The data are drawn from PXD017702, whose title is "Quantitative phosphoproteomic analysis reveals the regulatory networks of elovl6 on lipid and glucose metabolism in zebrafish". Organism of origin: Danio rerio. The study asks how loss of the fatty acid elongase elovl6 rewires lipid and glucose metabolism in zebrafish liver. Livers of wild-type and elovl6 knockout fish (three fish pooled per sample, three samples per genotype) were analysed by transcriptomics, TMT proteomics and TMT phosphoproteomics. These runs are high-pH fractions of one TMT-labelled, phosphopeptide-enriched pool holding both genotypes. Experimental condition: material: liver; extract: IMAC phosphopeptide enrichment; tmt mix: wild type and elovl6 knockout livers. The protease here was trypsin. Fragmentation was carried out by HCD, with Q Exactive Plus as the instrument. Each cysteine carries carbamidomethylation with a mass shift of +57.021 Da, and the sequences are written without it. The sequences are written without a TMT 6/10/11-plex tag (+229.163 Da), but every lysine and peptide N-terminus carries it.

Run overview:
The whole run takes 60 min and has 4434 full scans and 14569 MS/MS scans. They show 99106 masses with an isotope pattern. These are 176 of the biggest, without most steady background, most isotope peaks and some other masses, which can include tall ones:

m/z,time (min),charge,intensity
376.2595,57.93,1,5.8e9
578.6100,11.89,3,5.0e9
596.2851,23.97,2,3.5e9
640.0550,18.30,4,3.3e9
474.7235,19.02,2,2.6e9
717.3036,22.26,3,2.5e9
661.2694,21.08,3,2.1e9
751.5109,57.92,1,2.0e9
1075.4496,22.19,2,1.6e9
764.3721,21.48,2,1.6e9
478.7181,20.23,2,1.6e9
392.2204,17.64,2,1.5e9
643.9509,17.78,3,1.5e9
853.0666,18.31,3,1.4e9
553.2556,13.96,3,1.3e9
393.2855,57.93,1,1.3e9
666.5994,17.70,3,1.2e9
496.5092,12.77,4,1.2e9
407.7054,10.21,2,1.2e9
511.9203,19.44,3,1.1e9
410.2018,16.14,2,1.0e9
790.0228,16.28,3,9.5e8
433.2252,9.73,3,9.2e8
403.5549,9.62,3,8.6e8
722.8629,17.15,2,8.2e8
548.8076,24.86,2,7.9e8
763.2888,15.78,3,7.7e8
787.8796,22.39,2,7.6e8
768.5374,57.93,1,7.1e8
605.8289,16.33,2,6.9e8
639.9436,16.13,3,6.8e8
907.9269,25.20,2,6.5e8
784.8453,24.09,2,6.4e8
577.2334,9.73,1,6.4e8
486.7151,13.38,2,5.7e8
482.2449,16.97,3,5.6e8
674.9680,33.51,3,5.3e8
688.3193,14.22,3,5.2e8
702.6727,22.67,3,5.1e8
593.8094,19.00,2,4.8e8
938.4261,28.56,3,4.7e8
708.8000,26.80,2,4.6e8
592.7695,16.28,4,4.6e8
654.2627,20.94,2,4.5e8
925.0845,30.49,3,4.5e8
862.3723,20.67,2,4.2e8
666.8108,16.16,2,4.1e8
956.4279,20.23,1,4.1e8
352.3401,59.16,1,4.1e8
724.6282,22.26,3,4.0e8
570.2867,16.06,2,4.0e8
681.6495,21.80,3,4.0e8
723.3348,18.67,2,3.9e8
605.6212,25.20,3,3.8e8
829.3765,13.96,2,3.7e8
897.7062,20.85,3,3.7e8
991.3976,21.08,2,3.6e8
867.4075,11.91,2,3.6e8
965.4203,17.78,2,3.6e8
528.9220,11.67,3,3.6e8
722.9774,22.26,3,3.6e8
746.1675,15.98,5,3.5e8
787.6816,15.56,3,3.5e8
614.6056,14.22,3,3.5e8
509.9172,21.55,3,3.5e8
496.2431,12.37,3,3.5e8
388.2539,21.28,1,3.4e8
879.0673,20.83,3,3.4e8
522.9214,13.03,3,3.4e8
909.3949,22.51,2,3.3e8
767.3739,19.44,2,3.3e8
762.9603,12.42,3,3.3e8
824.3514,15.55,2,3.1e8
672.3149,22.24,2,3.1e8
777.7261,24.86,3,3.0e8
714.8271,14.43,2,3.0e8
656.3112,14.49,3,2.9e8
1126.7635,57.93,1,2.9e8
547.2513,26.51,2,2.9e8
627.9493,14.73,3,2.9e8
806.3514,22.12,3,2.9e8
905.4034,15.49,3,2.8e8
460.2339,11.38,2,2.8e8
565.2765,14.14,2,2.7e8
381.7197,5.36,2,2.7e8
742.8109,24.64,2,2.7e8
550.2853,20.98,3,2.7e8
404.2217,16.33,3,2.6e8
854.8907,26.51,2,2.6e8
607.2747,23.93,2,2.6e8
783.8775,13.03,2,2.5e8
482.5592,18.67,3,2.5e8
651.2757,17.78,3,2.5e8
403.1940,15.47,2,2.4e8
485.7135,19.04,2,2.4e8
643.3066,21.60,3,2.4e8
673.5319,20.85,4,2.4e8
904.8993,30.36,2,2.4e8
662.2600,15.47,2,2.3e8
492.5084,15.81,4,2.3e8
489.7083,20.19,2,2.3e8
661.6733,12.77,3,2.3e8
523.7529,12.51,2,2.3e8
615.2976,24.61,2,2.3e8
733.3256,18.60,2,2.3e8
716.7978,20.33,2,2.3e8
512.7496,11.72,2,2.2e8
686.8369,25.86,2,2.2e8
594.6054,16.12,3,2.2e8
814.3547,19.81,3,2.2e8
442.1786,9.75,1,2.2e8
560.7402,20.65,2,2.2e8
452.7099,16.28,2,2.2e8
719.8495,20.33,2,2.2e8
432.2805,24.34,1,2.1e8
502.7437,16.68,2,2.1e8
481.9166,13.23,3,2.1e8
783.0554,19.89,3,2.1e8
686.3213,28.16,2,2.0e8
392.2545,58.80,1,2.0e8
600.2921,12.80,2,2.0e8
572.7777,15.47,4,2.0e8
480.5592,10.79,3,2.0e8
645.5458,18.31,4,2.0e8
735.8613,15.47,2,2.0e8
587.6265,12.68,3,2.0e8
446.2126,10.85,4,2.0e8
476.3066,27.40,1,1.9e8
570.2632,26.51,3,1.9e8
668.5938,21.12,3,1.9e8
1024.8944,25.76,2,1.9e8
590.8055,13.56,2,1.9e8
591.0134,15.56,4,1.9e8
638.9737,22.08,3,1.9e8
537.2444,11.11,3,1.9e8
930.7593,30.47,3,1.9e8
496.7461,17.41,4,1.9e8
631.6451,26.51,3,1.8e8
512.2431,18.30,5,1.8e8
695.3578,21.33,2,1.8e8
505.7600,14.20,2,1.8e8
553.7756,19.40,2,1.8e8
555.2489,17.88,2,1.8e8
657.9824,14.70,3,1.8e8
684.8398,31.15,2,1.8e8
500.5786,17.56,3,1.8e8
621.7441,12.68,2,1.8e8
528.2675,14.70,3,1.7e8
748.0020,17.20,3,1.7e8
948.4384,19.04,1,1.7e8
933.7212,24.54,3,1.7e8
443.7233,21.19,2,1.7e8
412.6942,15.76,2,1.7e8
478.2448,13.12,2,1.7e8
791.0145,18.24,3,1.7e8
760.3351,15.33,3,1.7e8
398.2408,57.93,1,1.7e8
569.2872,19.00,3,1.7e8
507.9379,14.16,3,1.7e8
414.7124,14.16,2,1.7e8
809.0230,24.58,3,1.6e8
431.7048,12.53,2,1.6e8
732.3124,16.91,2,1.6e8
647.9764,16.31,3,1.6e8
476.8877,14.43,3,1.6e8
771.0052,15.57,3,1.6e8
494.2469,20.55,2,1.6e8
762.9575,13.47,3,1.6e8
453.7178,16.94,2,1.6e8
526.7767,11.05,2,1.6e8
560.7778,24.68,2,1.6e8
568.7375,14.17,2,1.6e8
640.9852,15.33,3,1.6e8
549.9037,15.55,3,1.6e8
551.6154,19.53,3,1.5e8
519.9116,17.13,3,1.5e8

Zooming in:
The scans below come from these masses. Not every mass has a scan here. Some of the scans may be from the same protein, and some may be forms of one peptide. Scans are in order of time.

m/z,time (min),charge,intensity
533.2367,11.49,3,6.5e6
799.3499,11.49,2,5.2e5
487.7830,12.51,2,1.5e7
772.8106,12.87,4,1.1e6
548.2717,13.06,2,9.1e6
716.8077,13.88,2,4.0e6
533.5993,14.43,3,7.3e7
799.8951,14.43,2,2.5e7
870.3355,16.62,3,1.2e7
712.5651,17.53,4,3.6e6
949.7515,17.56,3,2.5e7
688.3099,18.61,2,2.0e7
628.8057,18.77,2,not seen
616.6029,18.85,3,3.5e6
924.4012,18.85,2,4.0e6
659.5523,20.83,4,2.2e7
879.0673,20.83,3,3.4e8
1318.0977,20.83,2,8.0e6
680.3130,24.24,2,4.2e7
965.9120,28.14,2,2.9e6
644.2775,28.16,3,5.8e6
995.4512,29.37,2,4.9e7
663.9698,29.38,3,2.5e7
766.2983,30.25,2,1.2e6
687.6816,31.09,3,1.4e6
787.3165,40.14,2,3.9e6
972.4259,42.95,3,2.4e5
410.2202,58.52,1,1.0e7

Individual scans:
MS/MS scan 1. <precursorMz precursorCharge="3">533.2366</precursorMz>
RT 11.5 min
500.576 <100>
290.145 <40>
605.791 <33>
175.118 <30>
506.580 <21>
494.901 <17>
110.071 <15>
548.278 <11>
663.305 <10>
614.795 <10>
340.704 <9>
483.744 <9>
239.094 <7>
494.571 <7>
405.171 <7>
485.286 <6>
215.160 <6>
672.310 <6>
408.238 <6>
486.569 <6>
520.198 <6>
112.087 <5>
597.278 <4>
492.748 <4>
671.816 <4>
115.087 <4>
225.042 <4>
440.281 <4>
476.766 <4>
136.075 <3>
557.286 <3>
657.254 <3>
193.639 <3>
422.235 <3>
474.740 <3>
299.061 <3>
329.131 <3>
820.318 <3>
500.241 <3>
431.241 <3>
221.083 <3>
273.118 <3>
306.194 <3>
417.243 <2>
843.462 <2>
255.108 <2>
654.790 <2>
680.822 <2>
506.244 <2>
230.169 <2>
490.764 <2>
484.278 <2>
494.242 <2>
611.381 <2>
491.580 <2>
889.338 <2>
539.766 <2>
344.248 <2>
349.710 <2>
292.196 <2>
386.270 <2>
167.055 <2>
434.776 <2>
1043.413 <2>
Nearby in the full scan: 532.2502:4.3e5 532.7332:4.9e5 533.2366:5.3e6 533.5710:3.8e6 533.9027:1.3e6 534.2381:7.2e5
Fragment matches: y1 +R 175.118 | y2 +D 290.145 | y3 +D 405.171 | y4 +D 520.198 | y5 +H 657.254 | y5 2+ 329.131 | y6 +Y 820.318 | b1 +R 386.270 | b1 2+ 193.639 | b4 +APG 611.381 | b4 2+ 306.194 | y2-NH3 273.118 | y7-H3PO4 889.338 | y9-H3PO4 1043.413 | b2-NH3 440.281 | b5-H3PO4 2+ 340.704 | b6-H3PO4 843.462 | b6-H3PO4 2+ 422.235 | b7-H3PO4 2+ 490.764 | b8-H3PO4 2+ 548.278 | b9-H3PO4 2+ 605.791 | b10-H3PO4 2+ 663.305 | parent-H3PO4 3+ 500.576 | H immonium 110.071 | R-NH3 immonium 112.087 | Y immonium 136.075 | whole tag 230.169
Peptide call: RAPGS(ph)YHDDDR
How sure: firm, 99%

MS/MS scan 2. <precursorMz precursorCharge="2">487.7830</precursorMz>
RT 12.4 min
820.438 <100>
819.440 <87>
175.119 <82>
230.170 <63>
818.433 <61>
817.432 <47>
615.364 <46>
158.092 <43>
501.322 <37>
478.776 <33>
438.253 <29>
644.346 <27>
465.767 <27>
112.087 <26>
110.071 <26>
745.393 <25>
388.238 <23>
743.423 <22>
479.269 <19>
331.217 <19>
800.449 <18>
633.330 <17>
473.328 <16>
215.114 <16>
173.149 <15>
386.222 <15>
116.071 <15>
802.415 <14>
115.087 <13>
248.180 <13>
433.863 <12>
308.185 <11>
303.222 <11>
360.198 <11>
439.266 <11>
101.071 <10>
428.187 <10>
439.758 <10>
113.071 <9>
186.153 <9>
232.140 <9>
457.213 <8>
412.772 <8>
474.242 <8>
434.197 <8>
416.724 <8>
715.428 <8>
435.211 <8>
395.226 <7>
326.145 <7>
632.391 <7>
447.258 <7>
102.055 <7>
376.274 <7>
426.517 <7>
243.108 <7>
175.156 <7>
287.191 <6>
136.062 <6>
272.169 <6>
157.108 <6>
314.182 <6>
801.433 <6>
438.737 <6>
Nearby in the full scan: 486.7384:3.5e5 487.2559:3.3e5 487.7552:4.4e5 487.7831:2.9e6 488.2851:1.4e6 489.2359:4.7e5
Fragment matches: y1 +R 175.119 | y2 +G 232.140 | y3 +Q 360.198 | y4 +N 474.242 | y6 +GL 644.346 | b1 +T 331.217 | b2 +G 388.238 | b3 +L 501.322 | b4 +N 615.364 | b5 +Q 743.423 | b6 +G 800.449 | y1-H2O 157.108 | y1-NH3 158.092 | y2-NH3 215.114 | y4-NH3 457.213 | a1 303.222 | a3 473.328 | a5 715.428 | parent-H2O 2+ 478.776 | parent-NH3 2+ 479.269 | Q immonium 101.071 | R-NH3 immonium 112.087 | whole tag 230.170
Peptide call: TGLNQGR
How sure: firm, 99%

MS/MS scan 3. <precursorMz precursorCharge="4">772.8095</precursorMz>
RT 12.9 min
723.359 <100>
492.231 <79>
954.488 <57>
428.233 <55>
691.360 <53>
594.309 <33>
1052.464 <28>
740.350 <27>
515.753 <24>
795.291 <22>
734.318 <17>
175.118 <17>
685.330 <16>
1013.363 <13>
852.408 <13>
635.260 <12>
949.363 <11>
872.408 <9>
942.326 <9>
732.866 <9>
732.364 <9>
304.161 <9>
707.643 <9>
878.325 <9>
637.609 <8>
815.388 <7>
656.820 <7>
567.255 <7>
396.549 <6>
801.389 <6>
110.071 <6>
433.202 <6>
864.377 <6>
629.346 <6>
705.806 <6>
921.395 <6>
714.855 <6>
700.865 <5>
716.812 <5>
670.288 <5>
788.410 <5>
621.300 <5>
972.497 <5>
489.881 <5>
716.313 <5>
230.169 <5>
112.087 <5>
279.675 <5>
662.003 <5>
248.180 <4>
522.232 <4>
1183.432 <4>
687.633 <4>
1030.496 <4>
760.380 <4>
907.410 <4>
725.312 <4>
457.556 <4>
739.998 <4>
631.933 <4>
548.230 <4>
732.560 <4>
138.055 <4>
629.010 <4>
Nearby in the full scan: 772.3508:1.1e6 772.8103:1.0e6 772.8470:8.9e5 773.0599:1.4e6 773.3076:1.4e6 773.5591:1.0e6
Fragment matches: y1 +R 175.118 | y2 +E 304.161 | y3 +E 433.202 | y4 +D 548.230 | y5 +S 635.260 | y6 +C 795.291 | y7 +M(ox) 942.326 | y8 +A 1013.363 | b9 2+ 670.288 | b10 2+ +A 705.806 | b11 2+ +G 734.318 | b11 3+ 489.881 | b12 3+ +P 522.232 | b13 2+ +Y 864.377 | b14 2+ +N 921.395 | y7-CH4SO 878.325 | y8-CH4SO 949.363 | y10-CH4SO 1183.432 | b7-H3PO4 1030.496 | b7-H3PO4 2+ 515.753 | b9-H3PO4 2+ 621.300 | b10-H3PO4 2+ 656.820 | b11-H3PO4 2+ 685.330 | b11-H2O 2+ 725.312 | b13-H3PO4 2+ 815.388 | b14-H3PO4 2+ 872.408 | H immonium 110.071 | R-NH3 immonium 112.087 | whole tag 230.169
Peptide call: GHERDHS(ph)PNAGPYNSM(ox)AM(ox)CSDEER
How sure: firm, 99%

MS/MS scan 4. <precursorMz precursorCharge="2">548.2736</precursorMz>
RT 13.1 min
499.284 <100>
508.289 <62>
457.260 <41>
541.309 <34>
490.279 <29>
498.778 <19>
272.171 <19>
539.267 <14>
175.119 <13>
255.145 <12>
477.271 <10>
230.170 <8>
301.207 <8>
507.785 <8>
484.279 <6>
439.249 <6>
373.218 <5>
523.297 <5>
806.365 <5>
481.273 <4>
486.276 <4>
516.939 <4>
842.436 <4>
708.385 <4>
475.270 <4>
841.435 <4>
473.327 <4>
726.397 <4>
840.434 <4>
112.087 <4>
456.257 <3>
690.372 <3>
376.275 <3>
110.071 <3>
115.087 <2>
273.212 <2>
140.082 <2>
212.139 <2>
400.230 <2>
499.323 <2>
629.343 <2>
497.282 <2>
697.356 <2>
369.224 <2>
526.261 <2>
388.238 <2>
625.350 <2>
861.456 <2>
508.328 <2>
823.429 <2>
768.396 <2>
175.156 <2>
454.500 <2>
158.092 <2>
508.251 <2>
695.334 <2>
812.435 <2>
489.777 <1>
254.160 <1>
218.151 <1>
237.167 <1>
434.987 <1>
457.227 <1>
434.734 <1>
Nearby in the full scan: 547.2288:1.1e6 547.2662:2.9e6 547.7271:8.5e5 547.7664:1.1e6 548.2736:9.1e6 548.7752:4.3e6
Fragment matches: y1 +R 175.119 | y2 +P 272.171 | y3 +T 373.218 | y5 +PA 541.309 | b1 +A 301.207 | b2 +S 388.238 | y1-NH3 158.092 | y2-H2O 254.160 | y2-NH3 255.145 | y5-H2O 523.297 | y7-H3PO4 697.356 | b3-H3PO4 457.260 | b5-H3PO4 625.350 | b6-H3PO4 726.397 | b6-H2O 806.365 | a1 273.212 | parent-H3PO4 2+ 499.284 | parent-H2O 2+ 539.267 | R-NH3 immonium 112.087 | whole tag 230.170
Peptide call: ASS(ph)PATPR
How sure: good, 90%

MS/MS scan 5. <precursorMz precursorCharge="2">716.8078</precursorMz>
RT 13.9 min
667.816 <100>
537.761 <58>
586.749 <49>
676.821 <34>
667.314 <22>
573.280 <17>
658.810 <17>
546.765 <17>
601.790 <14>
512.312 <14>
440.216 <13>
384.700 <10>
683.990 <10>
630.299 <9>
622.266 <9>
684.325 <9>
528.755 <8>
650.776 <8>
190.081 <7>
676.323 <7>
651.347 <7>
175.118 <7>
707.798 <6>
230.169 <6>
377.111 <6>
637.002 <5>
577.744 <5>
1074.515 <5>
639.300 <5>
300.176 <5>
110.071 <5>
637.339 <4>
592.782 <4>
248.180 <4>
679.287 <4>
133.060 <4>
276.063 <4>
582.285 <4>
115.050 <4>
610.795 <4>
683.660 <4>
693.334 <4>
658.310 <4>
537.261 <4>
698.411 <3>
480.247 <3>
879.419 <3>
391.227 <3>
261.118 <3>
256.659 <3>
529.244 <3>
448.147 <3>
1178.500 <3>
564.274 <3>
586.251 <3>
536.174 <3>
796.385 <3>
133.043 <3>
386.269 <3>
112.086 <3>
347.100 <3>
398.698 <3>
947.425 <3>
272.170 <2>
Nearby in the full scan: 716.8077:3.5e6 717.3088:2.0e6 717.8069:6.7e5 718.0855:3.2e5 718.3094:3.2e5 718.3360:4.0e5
Fragment matches: y2 +GG 133.060 | y3 +G 190.081 | y4 +A 261.118 | y6 +CD 536.174 | b1 +R 386.269 | b5 796.385 | b8 2+ +TCD 586.749 | b9 2+ +A 622.266 | b10 2+ +G 650.776 | b11 2+ +G 679.287 | y2-H2O 115.050 | b3-H3PO4 512.312 | b5-H3PO4 698.411 | b6-H2O 879.419 | b6-H2O 2+ 440.216 | b7-H3PO4 2+ 480.247 | b8-H3PO4 1074.515 | b8-H3PO4 2+ 537.761 | b8-H2O 2+ 577.744 | b9-H3PO4 2+ 573.280 | b10-H3PO4 2+ 601.790 | b11-H3PO4 2+ 630.299 | parent-H3PO4 2+ 667.816 | parent-H2O 2+ 707.798 | internal CD 276.063 | internal CDA 347.100 | internal TCD 377.111 | internal TCDA 448.147 | R-NH3 immonium 112.086 | C(cam) immonium 133.043 | whole tag 230.169
Peptide call: RGS(ph)SVTCDAGGG
How sure: good, 95%
Alternative assignments: RGSS(ph)VTCDAGGG, speculative, 5%
The peaks do not settle the modification site.

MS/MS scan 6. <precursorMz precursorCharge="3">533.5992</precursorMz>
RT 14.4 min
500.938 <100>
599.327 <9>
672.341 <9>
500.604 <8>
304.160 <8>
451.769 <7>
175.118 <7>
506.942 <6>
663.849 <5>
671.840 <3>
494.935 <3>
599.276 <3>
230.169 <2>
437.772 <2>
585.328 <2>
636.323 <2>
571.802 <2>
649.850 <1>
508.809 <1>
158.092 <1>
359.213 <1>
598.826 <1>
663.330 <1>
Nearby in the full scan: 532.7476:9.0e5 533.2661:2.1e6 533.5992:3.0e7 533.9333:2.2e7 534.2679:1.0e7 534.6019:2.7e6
Fragment matches: y1 +R 175.118 | y2 +E 304.160 | b1 +E 359.213 | b4 2+ +GKE 451.769 | y1-NH3 158.092 | y5-H3PO4 599.276 | y8-H3PO4 2+ 571.802 | b7-H3PO4 2+ 599.327 | b8-H3PO4 2+ 663.849 | parent-H3PO4 3+ 500.938 | whole tag 230.169
Peptide call: EGKEPS(ph)EER
How sure: firm, 99%

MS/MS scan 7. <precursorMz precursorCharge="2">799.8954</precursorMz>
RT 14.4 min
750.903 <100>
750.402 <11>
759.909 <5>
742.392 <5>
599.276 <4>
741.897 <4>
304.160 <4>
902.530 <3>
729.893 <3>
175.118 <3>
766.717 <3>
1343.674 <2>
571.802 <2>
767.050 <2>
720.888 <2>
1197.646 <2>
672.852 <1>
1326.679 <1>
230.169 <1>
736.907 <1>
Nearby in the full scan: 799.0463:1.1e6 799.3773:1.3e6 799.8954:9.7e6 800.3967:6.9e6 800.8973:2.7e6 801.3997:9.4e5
Fragment matches: y1 +R 175.118 | y2 +E 304.160 | b4 902.530 | y5-H3PO4 599.276 | y8-H3PO4 2+ 571.802 | b7-H3PO4 1197.646 | b8-H3PO4 1326.679 | parent-H3PO4 2+ 750.903 | whole tag 230.169
Peptide call: EGKEPS(ph)EER
How sure: firm, 99%

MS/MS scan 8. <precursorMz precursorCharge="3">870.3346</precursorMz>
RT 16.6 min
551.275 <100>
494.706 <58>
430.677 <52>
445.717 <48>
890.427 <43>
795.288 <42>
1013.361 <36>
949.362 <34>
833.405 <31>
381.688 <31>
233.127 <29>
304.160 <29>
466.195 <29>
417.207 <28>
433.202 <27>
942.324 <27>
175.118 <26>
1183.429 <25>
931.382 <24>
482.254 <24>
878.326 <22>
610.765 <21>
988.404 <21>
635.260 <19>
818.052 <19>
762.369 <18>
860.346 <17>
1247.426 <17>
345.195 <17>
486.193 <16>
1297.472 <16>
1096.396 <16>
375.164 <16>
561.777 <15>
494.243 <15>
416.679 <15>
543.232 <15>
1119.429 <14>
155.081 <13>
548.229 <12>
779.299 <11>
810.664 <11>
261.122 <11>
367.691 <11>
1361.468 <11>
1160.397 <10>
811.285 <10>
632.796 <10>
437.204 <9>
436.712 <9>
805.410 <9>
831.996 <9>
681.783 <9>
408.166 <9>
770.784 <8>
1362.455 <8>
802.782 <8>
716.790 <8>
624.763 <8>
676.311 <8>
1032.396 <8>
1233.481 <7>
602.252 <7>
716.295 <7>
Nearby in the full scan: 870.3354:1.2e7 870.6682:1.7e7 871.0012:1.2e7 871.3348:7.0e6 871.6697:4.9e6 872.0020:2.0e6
Relative to scan 3, this peptide measures about 479.23 Da lighter. Recurring here: that scan's y1, y2, y3, y4, y5, y6, y7 and y8. Moved by the same mass, divided by the ion's charge: scan 3's b9 2+ to 430.677 (b5 2+ here), b10 2+ to 466.195 (b6 2+ here), b11 2+ to 494.706 (b7 2+ here), b13 2+ to 624.763 (b9 2+ here), b14 2+ to 681.783 (b10 2+ here).
Fragment matches: y1 +R 175.118 | y2 +E 304.160 | y3 +E 433.202 | y4 +D 548.229 | y5 +S 635.260 | y6 +C 795.288 | y7 +M(ox) 942.324 | y8 +A 1013.361 | y9 +M(ox) 1160.397 | y10 +S 1247.426 | y11 +N 1361.468 | b1 +D 345.195 | b2 +H 482.254 | b5 +S(ph)PN 860.346 | b5 2+ 430.677 | b6 +A 931.382 | b6 2+ 466.195 | b7 +G 988.404 | b7 2+ 494.706 | b8 2+ +P 543.232 | b9 2+ +Y 624.763 | b10 2+ +N 681.783 | y7-CH4SO 878.326 | y8-CH4SO 949.362 | y9-CH4SO 1096.396 | y10-CH4SO 1183.429 | y11-CH4SO 1297.472 | y13-NH3 2+ 802.782 | b3-H3PO4 551.275 | b5-H3PO4 762.369 | b5-H3PO4 2+ 381.688 | b6-H3PO4 833.405 | b6-H3PO4 2+ 417.207 | b7-H3PO4 890.427 | b7-H3PO4 2+ 445.717 | b7-NH3 2+ 486.193 | b8-H3PO4 2+ 494.243 | b10-H3PO4 2+ 632.796 | b11-H3PO4 2+ 676.311 | b11-H2O 2+ 716.295 | b11-NH3 2+ 716.790 | internal GP 155.081 | internal PY-CO 233.127 | internal PY 261.122 | internal PYN 375.164
Peptide call: DHS(ph)PNAGPYNSM(ox)AM(ox)CSDEER
How sure: firm, 99%

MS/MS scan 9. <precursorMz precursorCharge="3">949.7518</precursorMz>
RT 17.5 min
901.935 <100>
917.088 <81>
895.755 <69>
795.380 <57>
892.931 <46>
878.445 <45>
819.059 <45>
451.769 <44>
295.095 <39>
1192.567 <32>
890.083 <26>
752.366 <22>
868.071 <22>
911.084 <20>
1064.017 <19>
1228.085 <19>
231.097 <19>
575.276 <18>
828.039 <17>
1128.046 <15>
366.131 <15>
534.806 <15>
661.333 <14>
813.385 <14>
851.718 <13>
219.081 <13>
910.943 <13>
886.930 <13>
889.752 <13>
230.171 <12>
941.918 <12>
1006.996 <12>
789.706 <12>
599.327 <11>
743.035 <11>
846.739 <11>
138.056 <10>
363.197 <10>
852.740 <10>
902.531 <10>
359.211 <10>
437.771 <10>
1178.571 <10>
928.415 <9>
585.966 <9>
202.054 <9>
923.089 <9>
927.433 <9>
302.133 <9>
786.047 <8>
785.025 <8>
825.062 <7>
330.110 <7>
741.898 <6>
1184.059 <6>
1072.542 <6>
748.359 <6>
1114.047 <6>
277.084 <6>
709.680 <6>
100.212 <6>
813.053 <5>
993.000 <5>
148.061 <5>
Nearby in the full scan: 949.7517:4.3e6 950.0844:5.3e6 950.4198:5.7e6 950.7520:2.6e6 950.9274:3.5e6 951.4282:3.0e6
Fragment matches: y1 +E 148.061 | y2 +M(ox) 295.095 | y3 +A 366.131 | b1 +E 359.211 | b4 +GKE 902.531 | b4 2+ 451.769 | b12 2+ 927.433 | y2-CH4SO 231.097 | y2-H2O 277.084 | y3-CH4SO 302.133 | b6-H3PO4 2+ 534.806 | b6-NH3 2+ 575.276 | b7-H3PO4 2+ 599.327 | b9-H3PO4 2+ 741.898 | b12-H3PO4 2+ 878.445 | b14-H3PO4 2+ 1006.996 | b15-H3PO4 2+ 1064.017 | b16-H3PO4 2+ 1128.046 | b17-H3PO4 2+ 1192.567 | b18-H3PO4 2+ 1228.085 | parent-H3PO4 3+ 917.088 | parent-CH4SO 3+ 928.415 | whole tag 230.171
Peptide call: EGKEPS(ph)EERSADQENQEAM(ox)E
How sure: firm, 99%

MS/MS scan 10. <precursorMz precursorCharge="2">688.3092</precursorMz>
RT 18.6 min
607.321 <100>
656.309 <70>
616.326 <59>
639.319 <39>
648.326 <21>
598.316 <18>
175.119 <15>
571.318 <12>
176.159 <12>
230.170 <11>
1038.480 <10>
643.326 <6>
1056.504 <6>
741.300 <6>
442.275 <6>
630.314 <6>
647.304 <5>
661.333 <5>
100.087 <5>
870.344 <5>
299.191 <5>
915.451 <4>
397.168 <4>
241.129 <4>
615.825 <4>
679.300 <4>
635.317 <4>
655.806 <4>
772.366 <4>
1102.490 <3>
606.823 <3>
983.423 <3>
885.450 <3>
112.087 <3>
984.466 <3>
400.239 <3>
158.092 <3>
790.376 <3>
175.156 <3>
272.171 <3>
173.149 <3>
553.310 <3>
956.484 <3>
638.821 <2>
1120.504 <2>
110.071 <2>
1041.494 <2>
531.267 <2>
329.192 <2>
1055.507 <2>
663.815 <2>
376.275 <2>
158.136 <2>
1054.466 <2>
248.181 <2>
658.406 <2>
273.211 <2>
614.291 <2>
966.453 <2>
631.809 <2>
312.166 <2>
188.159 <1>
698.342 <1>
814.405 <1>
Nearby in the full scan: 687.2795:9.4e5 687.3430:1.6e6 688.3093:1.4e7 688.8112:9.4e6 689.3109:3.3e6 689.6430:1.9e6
Fragment matches: y1 +R 175.119 | y5 635.317 | b1 +S(ph) 397.168 | b4 +TQD 741.300 | b5 +E 870.344 | b6 +L 983.423 | b7 +A 1054.466 | y1-NH3 158.092 | y3-CH4SO 329.192 | y4-CH4SO 442.275 | y5-CH4SO 571.318 | y7-CH4SO 814.405 | y8-CH4SO 915.451 | b2-H3PO4 400.239 | b4-H3PO4 643.326 | b5-H3PO4 772.366 | b6-H3PO4 885.450 | b7-H3PO4 956.484 | parent-H3PO4 2+ 639.319 | parent-CH4SO 2+ 656.309 | parent-H2O 2+ 679.300 | R-NH3 immonium 112.087 | whole tag 230.170
Peptide call: S(ph)TQDELAM(ox)R
How sure: firm, 98%

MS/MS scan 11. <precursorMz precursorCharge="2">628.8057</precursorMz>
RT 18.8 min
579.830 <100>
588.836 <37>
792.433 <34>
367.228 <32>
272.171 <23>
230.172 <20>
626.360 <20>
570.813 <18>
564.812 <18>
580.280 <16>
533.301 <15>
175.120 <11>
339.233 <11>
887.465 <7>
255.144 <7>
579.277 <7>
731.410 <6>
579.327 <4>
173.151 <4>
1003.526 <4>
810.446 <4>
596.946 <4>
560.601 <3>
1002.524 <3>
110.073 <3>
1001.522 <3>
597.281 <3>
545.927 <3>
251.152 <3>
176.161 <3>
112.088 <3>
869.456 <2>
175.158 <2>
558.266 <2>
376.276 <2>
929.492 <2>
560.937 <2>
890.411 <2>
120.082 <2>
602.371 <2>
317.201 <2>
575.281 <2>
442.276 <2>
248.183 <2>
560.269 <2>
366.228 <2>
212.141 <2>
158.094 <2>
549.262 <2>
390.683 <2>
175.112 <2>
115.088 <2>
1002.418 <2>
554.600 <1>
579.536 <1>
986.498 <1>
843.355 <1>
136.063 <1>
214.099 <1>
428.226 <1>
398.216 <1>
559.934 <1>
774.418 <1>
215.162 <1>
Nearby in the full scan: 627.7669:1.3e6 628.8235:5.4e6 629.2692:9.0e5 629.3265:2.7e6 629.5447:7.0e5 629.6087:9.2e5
Fragment matches: y1 +R 175.120 | y2 +P 272.171 | b4 602.371 | b5 +E 731.410 | y1-NH3 158.094 | y2-NH3 255.144 | y4-H3PO4 428.226 | b7-H3PO4 887.465 | parent-H3PO4 2+ 579.830 | R-NH3 immonium 112.088 | whole tag 230.172
Peptide call: TSALESS(ph)PR
How sure: tentative, 40%
Alternative assignments: another sequence or form, tentative, 60%

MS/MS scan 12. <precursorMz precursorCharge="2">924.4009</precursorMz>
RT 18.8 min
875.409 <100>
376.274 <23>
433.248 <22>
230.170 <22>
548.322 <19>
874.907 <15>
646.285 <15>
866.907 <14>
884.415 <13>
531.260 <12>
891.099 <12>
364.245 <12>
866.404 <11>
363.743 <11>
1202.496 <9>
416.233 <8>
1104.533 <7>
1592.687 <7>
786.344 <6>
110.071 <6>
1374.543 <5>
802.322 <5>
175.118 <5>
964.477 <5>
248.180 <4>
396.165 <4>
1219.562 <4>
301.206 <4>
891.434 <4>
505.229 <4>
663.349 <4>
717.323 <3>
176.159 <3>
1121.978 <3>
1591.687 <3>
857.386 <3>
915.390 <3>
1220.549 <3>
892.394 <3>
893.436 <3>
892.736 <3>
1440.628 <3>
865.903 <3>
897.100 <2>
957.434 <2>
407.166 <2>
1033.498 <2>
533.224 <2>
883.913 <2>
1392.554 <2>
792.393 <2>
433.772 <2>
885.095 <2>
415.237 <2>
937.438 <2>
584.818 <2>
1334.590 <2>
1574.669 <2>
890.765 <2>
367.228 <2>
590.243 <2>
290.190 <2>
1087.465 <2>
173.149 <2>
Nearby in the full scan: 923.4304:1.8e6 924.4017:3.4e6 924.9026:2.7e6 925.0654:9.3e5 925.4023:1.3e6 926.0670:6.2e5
Fragment matches: y1 +K 376.274 | y3 +GD 548.322 | y4 +D 663.349 | y5 +E 792.393 | y6 +T 893.436 | y7 +A 964.477 | b1 +A 301.206 | b2 +D 416.233 | b3 +D 531.260 | b4 +D 646.285 | b5 +A 717.323 | y8-H3PO4 1033.498 | y9-H3PO4 1104.533 | y10-H3PO4 1219.562 | y11-H3PO4 1334.590 | b6-H3PO4 786.344 | b7-H3PO4 857.386 | b9-H3PO4 1087.465 | b12-H3PO4 1374.543 | parent-H3PO4 2+ 875.409 | parent-H2O 2+ 915.390 | whole tag 230.170
Peptide call: ADDDAS(ph)ATEDGDK
How sure: firm, 99%

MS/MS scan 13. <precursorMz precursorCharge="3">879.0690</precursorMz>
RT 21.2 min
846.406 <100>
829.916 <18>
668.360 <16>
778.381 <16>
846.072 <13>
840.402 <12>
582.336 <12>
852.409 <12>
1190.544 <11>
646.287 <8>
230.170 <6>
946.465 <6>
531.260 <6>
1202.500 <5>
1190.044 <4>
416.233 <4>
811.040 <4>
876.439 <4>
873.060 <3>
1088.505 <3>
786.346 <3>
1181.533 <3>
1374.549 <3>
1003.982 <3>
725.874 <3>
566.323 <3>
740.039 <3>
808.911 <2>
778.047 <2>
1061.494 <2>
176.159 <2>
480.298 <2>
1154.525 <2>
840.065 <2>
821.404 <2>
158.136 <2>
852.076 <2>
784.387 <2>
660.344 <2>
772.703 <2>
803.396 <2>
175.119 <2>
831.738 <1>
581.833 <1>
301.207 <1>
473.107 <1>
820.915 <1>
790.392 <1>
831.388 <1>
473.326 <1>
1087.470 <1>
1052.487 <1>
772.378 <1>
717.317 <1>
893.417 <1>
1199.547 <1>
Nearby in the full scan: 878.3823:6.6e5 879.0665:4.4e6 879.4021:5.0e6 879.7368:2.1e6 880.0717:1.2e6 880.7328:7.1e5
Against scan 12, this peptide measures about 787.40 Da heavier. Recurring here: scan 12's b1, b2, b3, b4 and b5.
Fragment matches: y6 2+ 582.336 | y8 2+ +GD 668.360 | y9 2+ +D 725.874 | y10 2+ +E 790.392 | y12 2+ +AT 876.439 | b1 +A 301.207 | b2 +D 416.233 | b3 +D 531.260 | b4 +D 646.287 | b5 +A 717.317 | y14-H3PO4 2+ 946.465 | y15-H3PO4 2+ 1003.982 | y16-H3PO4 2+ 1061.494 | b6-H3PO4 786.346 | b9-H3PO4 1087.470 | b10-H3PO4 1202.500 | b12-H3PO4 1374.549 | parent-H3PO4 3+ 846.406 | parent-H2O 3+ 873.060 | whole tag 230.170
Peptide call: ADDDAS(ph)ATEDGDKKEDGE
How sure: good, 95%

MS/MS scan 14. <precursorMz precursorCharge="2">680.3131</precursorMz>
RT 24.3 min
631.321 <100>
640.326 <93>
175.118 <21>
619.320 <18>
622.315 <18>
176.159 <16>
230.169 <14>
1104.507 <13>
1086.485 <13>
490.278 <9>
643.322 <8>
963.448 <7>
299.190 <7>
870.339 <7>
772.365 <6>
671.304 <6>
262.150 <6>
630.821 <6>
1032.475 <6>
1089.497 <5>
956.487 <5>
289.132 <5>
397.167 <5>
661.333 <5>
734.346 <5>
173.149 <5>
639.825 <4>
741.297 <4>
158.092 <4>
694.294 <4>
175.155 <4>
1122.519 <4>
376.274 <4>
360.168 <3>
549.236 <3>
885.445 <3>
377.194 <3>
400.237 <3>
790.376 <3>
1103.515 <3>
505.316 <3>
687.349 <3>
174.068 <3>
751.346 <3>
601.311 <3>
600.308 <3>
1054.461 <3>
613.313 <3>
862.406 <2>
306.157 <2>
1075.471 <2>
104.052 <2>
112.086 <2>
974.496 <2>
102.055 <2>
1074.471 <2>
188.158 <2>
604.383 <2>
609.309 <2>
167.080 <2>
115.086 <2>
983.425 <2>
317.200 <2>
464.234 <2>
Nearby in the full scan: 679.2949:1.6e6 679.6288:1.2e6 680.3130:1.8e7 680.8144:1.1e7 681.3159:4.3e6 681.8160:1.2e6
Against scan 10, the neutral mass is about 15.99 Da lighter. Recurring here: scan 10's b1, b4, b5, b6, b7 and y1. Moved by the same mass: that scan's y5 to 619.320.
Fragment matches: y1 +R 175.118 | y2 +M 306.157 | y3 +A 377.194 | y4 +L 490.278 | y5 +E 619.320 | y6 +D 734.346 | y7 +Q 862.406 | y8 +T 963.448 | b1 +S(ph) 397.167 | b4 +TQD 741.297 | b5 +E 870.339 | b6 +L 983.425 | b7 +A 1054.461 | y1-NH3 158.092 | y2-NH3 289.132 | y3-NH3 360.168 | y5-H2O 601.311 | b2-H3PO4 400.237 | b4-H3PO4 643.322 | b5-H3PO4 772.365 | b6-H3PO4 885.445 | b7-H3PO4 956.487 | parent-H3PO4 2+ 631.321 | parent-H2O 2+ 671.304 | E immonium 102.055 | M immonium 104.052 | R-NH3 immonium 112.086 | whole tag 230.169
Peptide call: S(ph)TQDELAMR
How sure: firm, 98%

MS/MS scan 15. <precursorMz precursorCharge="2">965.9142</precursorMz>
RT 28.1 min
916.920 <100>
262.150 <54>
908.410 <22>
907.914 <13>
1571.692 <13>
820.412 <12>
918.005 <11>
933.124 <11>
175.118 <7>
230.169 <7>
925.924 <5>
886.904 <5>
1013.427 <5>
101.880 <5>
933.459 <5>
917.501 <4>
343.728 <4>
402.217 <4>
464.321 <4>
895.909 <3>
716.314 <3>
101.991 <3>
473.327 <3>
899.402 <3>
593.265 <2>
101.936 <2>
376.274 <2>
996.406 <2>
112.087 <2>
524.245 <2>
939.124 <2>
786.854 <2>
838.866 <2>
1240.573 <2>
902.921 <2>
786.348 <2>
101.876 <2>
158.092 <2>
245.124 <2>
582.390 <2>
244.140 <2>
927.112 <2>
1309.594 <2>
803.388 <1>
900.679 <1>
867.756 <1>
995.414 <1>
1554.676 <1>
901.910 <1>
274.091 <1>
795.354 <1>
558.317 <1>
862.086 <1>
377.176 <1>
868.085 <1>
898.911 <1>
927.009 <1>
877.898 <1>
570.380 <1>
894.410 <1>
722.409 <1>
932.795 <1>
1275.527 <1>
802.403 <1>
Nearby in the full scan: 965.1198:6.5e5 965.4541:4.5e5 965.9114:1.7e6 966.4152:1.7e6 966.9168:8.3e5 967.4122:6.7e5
Fragment matches: y1 +R 175.118 | y2 +S 262.150 | y3 +D 377.176 | y4 +F 524.245 | b2 +GD 402.217 | b3 +R 558.317 | b5 +FD 820.412 | b8 +QYE 1240.573 | y1-NH3 158.092 | y2-H2O 244.140 | y2-NH3 245.124 | y5-H3PO4 593.265 | y8-H3PO4 1013.427 | y10-H3PO4 1275.527 | y11-H3PO4 2+ 716.314 | b5-H2O 802.403 | b5-NH3 803.388 | b9-H3PO4 1309.594 | b11-H3PO4 1571.692 | b11-H3PO4 2+ 786.348 | parent-H3PO4 2+ 916.920 | R-NH3 immonium 112.087 | whole tag 230.169 | b11-H3PO4 2+ isotope 786.854
Peptide call: GDRFDQYES(ph)FDSR
How sure: firm, 99%

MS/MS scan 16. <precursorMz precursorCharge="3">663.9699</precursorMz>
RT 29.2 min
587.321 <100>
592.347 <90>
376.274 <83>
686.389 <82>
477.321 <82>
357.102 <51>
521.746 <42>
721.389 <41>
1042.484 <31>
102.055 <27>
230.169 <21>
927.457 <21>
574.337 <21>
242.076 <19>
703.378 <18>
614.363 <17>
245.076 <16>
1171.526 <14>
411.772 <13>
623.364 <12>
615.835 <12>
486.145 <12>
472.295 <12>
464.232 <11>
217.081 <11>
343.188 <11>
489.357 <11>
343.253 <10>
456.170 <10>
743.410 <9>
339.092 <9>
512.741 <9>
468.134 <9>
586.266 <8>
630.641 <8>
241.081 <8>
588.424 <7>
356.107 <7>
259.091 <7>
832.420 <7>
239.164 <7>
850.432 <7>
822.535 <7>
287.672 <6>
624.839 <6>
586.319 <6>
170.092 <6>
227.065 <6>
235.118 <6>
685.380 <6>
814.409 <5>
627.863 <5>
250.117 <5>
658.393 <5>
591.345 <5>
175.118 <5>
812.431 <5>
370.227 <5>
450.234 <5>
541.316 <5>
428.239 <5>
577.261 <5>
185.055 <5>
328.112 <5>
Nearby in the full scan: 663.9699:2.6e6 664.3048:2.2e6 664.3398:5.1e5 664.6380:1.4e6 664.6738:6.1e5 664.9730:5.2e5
Fragment matches: y1 +K 376.274 | y2 +T 477.321 | y2 2+ 239.164 | y3 +D 592.347 | y4 +E 721.389 | y5 +E 850.432 | b1 +I 343.253 | b2 +E 472.295 | b3 +D 587.321 | b4 +V 686.389 | b5 +G 743.410 | y3-H2O 574.337 | y3-H2O 2+ 287.672 | y4-H2O 703.378 | y5-H2O 832.420 | b6-H3PO4 812.431 | b7-H3PO4 927.457 | b8-H3PO4 1042.484 | b9-H3PO4 1171.526 | a4 658.393 | internal DT 217.081 | internal ED-H2O 227.065 | internal EE-H2O 241.081 | internal ED 245.076 | internal EE 259.091 | E immonium 102.055 | whole tag 230.169
Peptide call: IEDVGS(ph)DDEEDTK
How sure: firm, 99%

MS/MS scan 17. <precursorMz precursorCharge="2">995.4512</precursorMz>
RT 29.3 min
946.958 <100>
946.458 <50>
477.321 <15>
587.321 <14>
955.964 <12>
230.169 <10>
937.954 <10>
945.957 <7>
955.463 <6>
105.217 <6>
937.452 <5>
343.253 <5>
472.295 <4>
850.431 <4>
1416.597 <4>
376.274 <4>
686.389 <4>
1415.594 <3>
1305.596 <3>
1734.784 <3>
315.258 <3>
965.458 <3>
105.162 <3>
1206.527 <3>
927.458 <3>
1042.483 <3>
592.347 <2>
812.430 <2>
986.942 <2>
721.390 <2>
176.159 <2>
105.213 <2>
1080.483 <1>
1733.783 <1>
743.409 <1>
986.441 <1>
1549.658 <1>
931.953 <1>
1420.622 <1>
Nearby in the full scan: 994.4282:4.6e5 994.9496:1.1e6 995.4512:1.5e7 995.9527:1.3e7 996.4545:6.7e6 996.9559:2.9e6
The same neutral mass as scan 16, in a different charge state and at about the same time. The peaks in common include that scan's b3, b4, b5, y1, y2, y3, y4 and y5.
Fragment matches: y1 +K 376.274 | y2 +T 477.321 | y3 +D 592.347 | y4 +E 721.390 | y5 +E 850.431 | y6 +D 965.458 | y7 +D 1080.483 | b1 +I 343.253 | b2 +E 472.295 | b3 +D 587.321 | b4 +V 686.389 | b5 +G 743.409 | y9-H3PO4 1206.527 | y10-H3PO4 1305.596 | y11-H3PO4 1420.622 | y12-H3PO4 1549.658 | b6-H3PO4 812.430 | b7-H3PO4 927.458 | b8-H3PO4 1042.483 | b11-H3PO4 1415.594 | a1 315.258 | parent-H3PO4 2+ 946.458 | parent-H2O 2+ 986.441 | whole tag 230.169 | parent-H3PO4 2+ isotope 946.958 | parent-H2O 2+ isotope 986.942 | b11-H3PO4 isotope 1416.597
Peptide call: IEDVGS(ph)DDEEDTK
How sure: firm, 99%

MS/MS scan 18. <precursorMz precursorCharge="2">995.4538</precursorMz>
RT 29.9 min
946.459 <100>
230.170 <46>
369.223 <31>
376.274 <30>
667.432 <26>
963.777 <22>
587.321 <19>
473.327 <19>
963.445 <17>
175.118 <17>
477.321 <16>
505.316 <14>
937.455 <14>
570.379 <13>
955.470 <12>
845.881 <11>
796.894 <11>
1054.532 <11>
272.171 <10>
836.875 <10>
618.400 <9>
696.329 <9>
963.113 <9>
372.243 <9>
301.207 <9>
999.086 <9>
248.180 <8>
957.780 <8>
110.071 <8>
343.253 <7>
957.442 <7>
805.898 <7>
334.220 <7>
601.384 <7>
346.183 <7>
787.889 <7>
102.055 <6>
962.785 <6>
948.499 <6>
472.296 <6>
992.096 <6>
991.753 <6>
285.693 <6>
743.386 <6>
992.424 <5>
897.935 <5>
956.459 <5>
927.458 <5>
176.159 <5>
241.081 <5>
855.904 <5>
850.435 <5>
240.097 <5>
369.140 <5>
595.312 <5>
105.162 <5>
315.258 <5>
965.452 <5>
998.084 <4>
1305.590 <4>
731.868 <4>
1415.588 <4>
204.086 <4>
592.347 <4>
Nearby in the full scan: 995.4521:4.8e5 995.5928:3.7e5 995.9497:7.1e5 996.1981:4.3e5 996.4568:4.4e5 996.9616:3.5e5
The same neutral mass as scan 16, in a different charge state. Shared peaks include that scan's b1, b2, b3, y1, y2, y3 and y5.
Fragment matches: y1 +K 376.274 | y2 +T 477.321 | y3 +D 592.347 | y5 +EE 850.435 | y6 +D 965.452 | b1 +I 343.253 | b2 +E 472.296 | b3 +D 587.321 | y10-H3PO4 1305.590 | b7-H3PO4 927.458 | b11-H3PO4 1415.588 | a1 315.258 | parent-H3PO4 2+ 946.459 | E immonium 102.055 | whole tag 230.170
Peptide call: IEDVGS(ph)DDEEDTK
How sure: firm, 99%

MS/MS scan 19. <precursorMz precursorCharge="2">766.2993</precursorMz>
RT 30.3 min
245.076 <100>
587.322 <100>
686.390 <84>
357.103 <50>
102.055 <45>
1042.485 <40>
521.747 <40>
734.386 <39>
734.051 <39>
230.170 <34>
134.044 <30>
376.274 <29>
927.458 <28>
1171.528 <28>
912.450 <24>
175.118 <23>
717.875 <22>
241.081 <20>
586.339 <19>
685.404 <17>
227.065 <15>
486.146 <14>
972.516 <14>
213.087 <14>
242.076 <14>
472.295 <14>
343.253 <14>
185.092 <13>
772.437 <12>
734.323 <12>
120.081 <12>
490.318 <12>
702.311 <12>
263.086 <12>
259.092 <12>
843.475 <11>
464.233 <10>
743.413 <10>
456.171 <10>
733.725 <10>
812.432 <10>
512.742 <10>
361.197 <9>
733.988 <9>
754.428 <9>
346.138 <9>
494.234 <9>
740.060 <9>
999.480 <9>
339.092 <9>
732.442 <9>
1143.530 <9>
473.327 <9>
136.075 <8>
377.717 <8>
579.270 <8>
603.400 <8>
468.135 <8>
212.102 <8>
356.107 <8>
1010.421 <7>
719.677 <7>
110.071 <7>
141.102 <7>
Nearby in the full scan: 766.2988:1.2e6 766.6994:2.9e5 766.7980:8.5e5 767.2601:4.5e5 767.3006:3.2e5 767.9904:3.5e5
Against scan 17, the neutral mass is about 458.30 Da lighter. Shared peaks include scan 17's b1, b2, b3, b4 and b5. Shifted by that mass: scan 17's y3 to 134.044 (y1 here), y4 to 263.086 (y2 here).
Fragment matches: y1 +D 134.044 | y2 +E 263.086 | b1 +I 343.253 | b2 +E 472.295 | b3 +D 587.322 | b4 +V 686.390 | b5 +G 743.413 | y2-H2O 245.076 | b6-H3PO4 812.432 | b7-H3PO4 927.458 | b8-H3PO4 1042.485 | b9-H3PO4 1171.528 | E immonium 102.055 | whole tag 230.170
Peptide call: IEDVGS(ph)DDEED
How sure: firm, 99%

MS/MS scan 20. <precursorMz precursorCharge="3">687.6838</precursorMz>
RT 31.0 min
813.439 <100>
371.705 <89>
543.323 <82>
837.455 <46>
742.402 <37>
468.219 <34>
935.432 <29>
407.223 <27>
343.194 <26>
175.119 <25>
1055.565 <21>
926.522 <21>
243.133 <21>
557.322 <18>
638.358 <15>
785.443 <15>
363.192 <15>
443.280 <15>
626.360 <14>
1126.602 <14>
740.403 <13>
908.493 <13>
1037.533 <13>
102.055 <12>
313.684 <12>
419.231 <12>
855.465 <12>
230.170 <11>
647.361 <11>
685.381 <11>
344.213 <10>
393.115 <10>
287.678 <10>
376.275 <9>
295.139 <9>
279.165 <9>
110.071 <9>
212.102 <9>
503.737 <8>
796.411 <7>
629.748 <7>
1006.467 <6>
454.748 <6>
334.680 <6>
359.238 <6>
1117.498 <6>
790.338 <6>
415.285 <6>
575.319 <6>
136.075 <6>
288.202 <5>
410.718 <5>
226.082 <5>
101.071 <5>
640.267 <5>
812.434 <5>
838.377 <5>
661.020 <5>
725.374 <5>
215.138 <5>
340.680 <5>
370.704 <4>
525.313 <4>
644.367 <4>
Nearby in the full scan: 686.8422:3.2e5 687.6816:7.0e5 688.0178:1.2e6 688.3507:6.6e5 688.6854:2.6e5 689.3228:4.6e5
Fragment matches: y1 +R 175.119 | y2 +I 288.202 | y3 +A 359.238 | y5 +PS 543.323 | y7 +NT(ph) 838.377 | y8 +P 935.432 | y8 2+ 468.219 | y9 +A 1006.467 | y9 2+ 503.737 | b1 +N 344.213 | b2 +V 443.280 | b3 +N 557.322 | b4 +Q 685.381 | b5 +G 742.402 | b6 +A 813.439 | b7 +L 926.522 | b8 +E 1055.565 | b9 +A 1126.602 | y5-H2O 525.313 | y6-H3PO4 626.360 | y6-H3PO4 2+ 313.684 | y7-H3PO4 740.403 | y7-H3PO4 2+ 370.704 | y8-H3PO4 837.455 | y8-H3PO4 2+ 419.231 | y9-H3PO4 908.493 | y9-H3PO4 2+ 454.748 | y10-H3PO4 1037.533 | y10-H2O 1117.498 | b5-NH3 725.374 | b6-NH3 796.411 | a2 415.285 | a6 785.443 | internal PN 212.102 | internal LE-CO 215.138 | internal LE 243.133 | internal PNT(ph) 393.115 | Q immonium 101.071 | E immonium 102.055 | whole tag 230.170
Peptide call: NVNQGALEAPNT(ph)PSAIR
How sure: good, 95%

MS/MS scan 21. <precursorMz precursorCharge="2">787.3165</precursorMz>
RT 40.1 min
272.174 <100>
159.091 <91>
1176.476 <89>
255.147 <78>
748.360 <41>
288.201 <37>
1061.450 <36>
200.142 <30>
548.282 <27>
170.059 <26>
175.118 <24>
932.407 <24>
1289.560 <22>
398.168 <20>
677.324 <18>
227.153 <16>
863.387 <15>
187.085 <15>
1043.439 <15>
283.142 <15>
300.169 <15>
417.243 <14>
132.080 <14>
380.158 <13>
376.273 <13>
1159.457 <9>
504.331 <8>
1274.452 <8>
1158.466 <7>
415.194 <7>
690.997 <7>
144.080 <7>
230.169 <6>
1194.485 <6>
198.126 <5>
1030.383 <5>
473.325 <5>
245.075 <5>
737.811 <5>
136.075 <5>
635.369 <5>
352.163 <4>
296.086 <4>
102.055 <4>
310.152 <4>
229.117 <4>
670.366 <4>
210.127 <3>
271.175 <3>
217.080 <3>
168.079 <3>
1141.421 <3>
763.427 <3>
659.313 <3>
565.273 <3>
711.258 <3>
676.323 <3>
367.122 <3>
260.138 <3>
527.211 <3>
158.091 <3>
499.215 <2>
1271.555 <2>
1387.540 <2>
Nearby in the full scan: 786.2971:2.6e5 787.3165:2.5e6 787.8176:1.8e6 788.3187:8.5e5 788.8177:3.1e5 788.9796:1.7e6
Fragment matches: none made
Peptide call: no peptide assigned

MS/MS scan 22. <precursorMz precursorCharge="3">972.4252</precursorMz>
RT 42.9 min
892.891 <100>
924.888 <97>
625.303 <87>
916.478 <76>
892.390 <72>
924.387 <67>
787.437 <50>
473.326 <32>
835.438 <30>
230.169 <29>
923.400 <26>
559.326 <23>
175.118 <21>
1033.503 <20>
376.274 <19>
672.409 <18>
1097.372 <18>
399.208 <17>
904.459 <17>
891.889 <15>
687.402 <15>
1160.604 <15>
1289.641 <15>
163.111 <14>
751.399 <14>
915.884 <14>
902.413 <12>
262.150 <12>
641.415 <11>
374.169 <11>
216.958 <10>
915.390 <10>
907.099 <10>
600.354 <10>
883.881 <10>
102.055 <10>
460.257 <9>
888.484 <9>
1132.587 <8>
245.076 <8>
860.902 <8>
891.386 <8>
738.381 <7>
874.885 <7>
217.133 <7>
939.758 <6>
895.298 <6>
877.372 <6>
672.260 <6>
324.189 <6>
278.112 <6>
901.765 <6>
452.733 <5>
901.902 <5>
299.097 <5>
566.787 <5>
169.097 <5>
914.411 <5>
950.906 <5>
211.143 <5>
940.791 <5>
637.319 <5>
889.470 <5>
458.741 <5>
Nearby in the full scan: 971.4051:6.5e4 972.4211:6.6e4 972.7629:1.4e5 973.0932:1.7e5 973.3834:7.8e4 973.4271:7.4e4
Fragment matches: y1 +R 175.118 | y2 +S 262.150 | y3 +H 399.208 | y5 +PE 625.303 | y6 +L 738.381 | y7 +P 835.438 | b2 +TE 460.257 | b3 +V 559.326 | b4 +L 672.409 | b5 +D 787.437 | b6 +E 916.478 | b8 +PF 1160.604 | b9 +E 1289.641 | y8-H3PO4 904.459 | y8-H3PO4 2+ 452.733 | y9-H3PO4 1033.503 | y10-H3PO4 2+ 566.787 | a6 888.484 | parent-H3PO4 3+ 939.758 | internal EPF 374.169 | E immonium 102.055 | whole tag 230.169
Peptide call: TEVLDEPFENS(ph)DVES(ph)PLPEHSR
How sure: firm, 99%

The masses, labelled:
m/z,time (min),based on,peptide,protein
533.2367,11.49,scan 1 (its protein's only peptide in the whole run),RAPGS(ph)YHDDDR,zfyve28 (rests on one peptide)
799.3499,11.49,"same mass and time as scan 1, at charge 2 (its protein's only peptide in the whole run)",RAPGS(ph)YHDDDR,zfyve28 (rests on one peptide)
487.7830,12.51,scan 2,TGLNQGR,a variant or close relative of fip1l1
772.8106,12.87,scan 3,GHERDHS(ph)PNAGPYNSM(ox)AM(ox)CSDEER,fip1l1
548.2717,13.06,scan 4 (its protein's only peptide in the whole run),ASS(ph)PATPR,map7d1b (rests on one peptide)
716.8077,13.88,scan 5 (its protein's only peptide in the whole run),RGS(ph)SVTCDAGGG (site uncertain),epn1a (rests on one peptide)
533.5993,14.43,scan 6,EGKEPS(ph)EER,fip1l1
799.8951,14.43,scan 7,EGKEPS(ph)EER,fip1l1
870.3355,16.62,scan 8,DHS(ph)PNAGPYNSM(ox)AM(ox)CSDEER,fip1l1
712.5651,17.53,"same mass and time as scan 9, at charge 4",EGKEPS(ph)EERSADQENQEAM(ox)E,fip1l1
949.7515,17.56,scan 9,EGKEPS(ph)EERSADQENQEAM(ox)E,fip1l1
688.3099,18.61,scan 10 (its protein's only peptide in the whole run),S(ph)TQDELAM(ox)R,exosc2 (rests on one peptide)
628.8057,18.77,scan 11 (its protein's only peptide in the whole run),TSALESS(ph)PR (only a guess),"pikfyve, if the peptide is right (rests on one peptide)"
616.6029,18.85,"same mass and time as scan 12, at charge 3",ADDDAS(ph)ATEDGDK,hmgn1b
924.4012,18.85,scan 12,ADDDAS(ph)ATEDGDK,hmgn1b
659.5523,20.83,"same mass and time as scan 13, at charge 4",ADDDAS(ph)ATEDGDKKEDGE,hmgn1b
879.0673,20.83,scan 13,ADDDAS(ph)ATEDGDKKEDGE,hmgn1b
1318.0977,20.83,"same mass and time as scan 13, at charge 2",ADDDAS(ph)ATEDGDKKEDGE,hmgn1b
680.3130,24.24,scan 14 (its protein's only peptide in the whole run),S(ph)TQDELAMR,exosc2 (rests on one peptide)
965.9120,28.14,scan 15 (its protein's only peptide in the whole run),GDRFDQYES(ph)FDSR,akap8l (rests on one peptide)
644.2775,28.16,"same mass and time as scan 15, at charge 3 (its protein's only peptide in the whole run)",GDRFDQYES(ph)FDSR,akap8l (rests on one peptide)
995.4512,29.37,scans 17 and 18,IEDVGS(ph)DDEEDTK,hsp90ab1
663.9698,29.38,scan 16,IEDVGS(ph)DDEEDTK,hsp90ab1
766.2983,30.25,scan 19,IEDVGS(ph)DDEED,hsp90ab1
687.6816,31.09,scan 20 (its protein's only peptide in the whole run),NVNQGALEAPNT(ph)PSAIR,arhgef17 (rests on one peptide)
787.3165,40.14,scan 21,unlabelled,-
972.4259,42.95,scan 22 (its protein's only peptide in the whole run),TEVLDEPFENS(ph)DVES(ph)PLPEHSR,kat6b (rests on one peptide)
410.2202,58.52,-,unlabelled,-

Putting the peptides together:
- Scans 2, 3, 6, 7, 8 and 9: 5 peptides of Pre-mRNA 3'-end-processing factor FIP1 (fip1l1, Q5XJD3) or of its close relatives.
- Scans 12 and 13: 2 peptides of Non-histone chromosomal protein HMG-like (hmgn1b, A0A0R4IBX9). These scans cover residues 70-87 of its 87 residues.
- Scans 16, 17, 18 and 19: 2 peptides of Heat shock protein HSP 90-beta (hsp90ab1, O57521). These scans cover residues 249-261 of its 725 residues.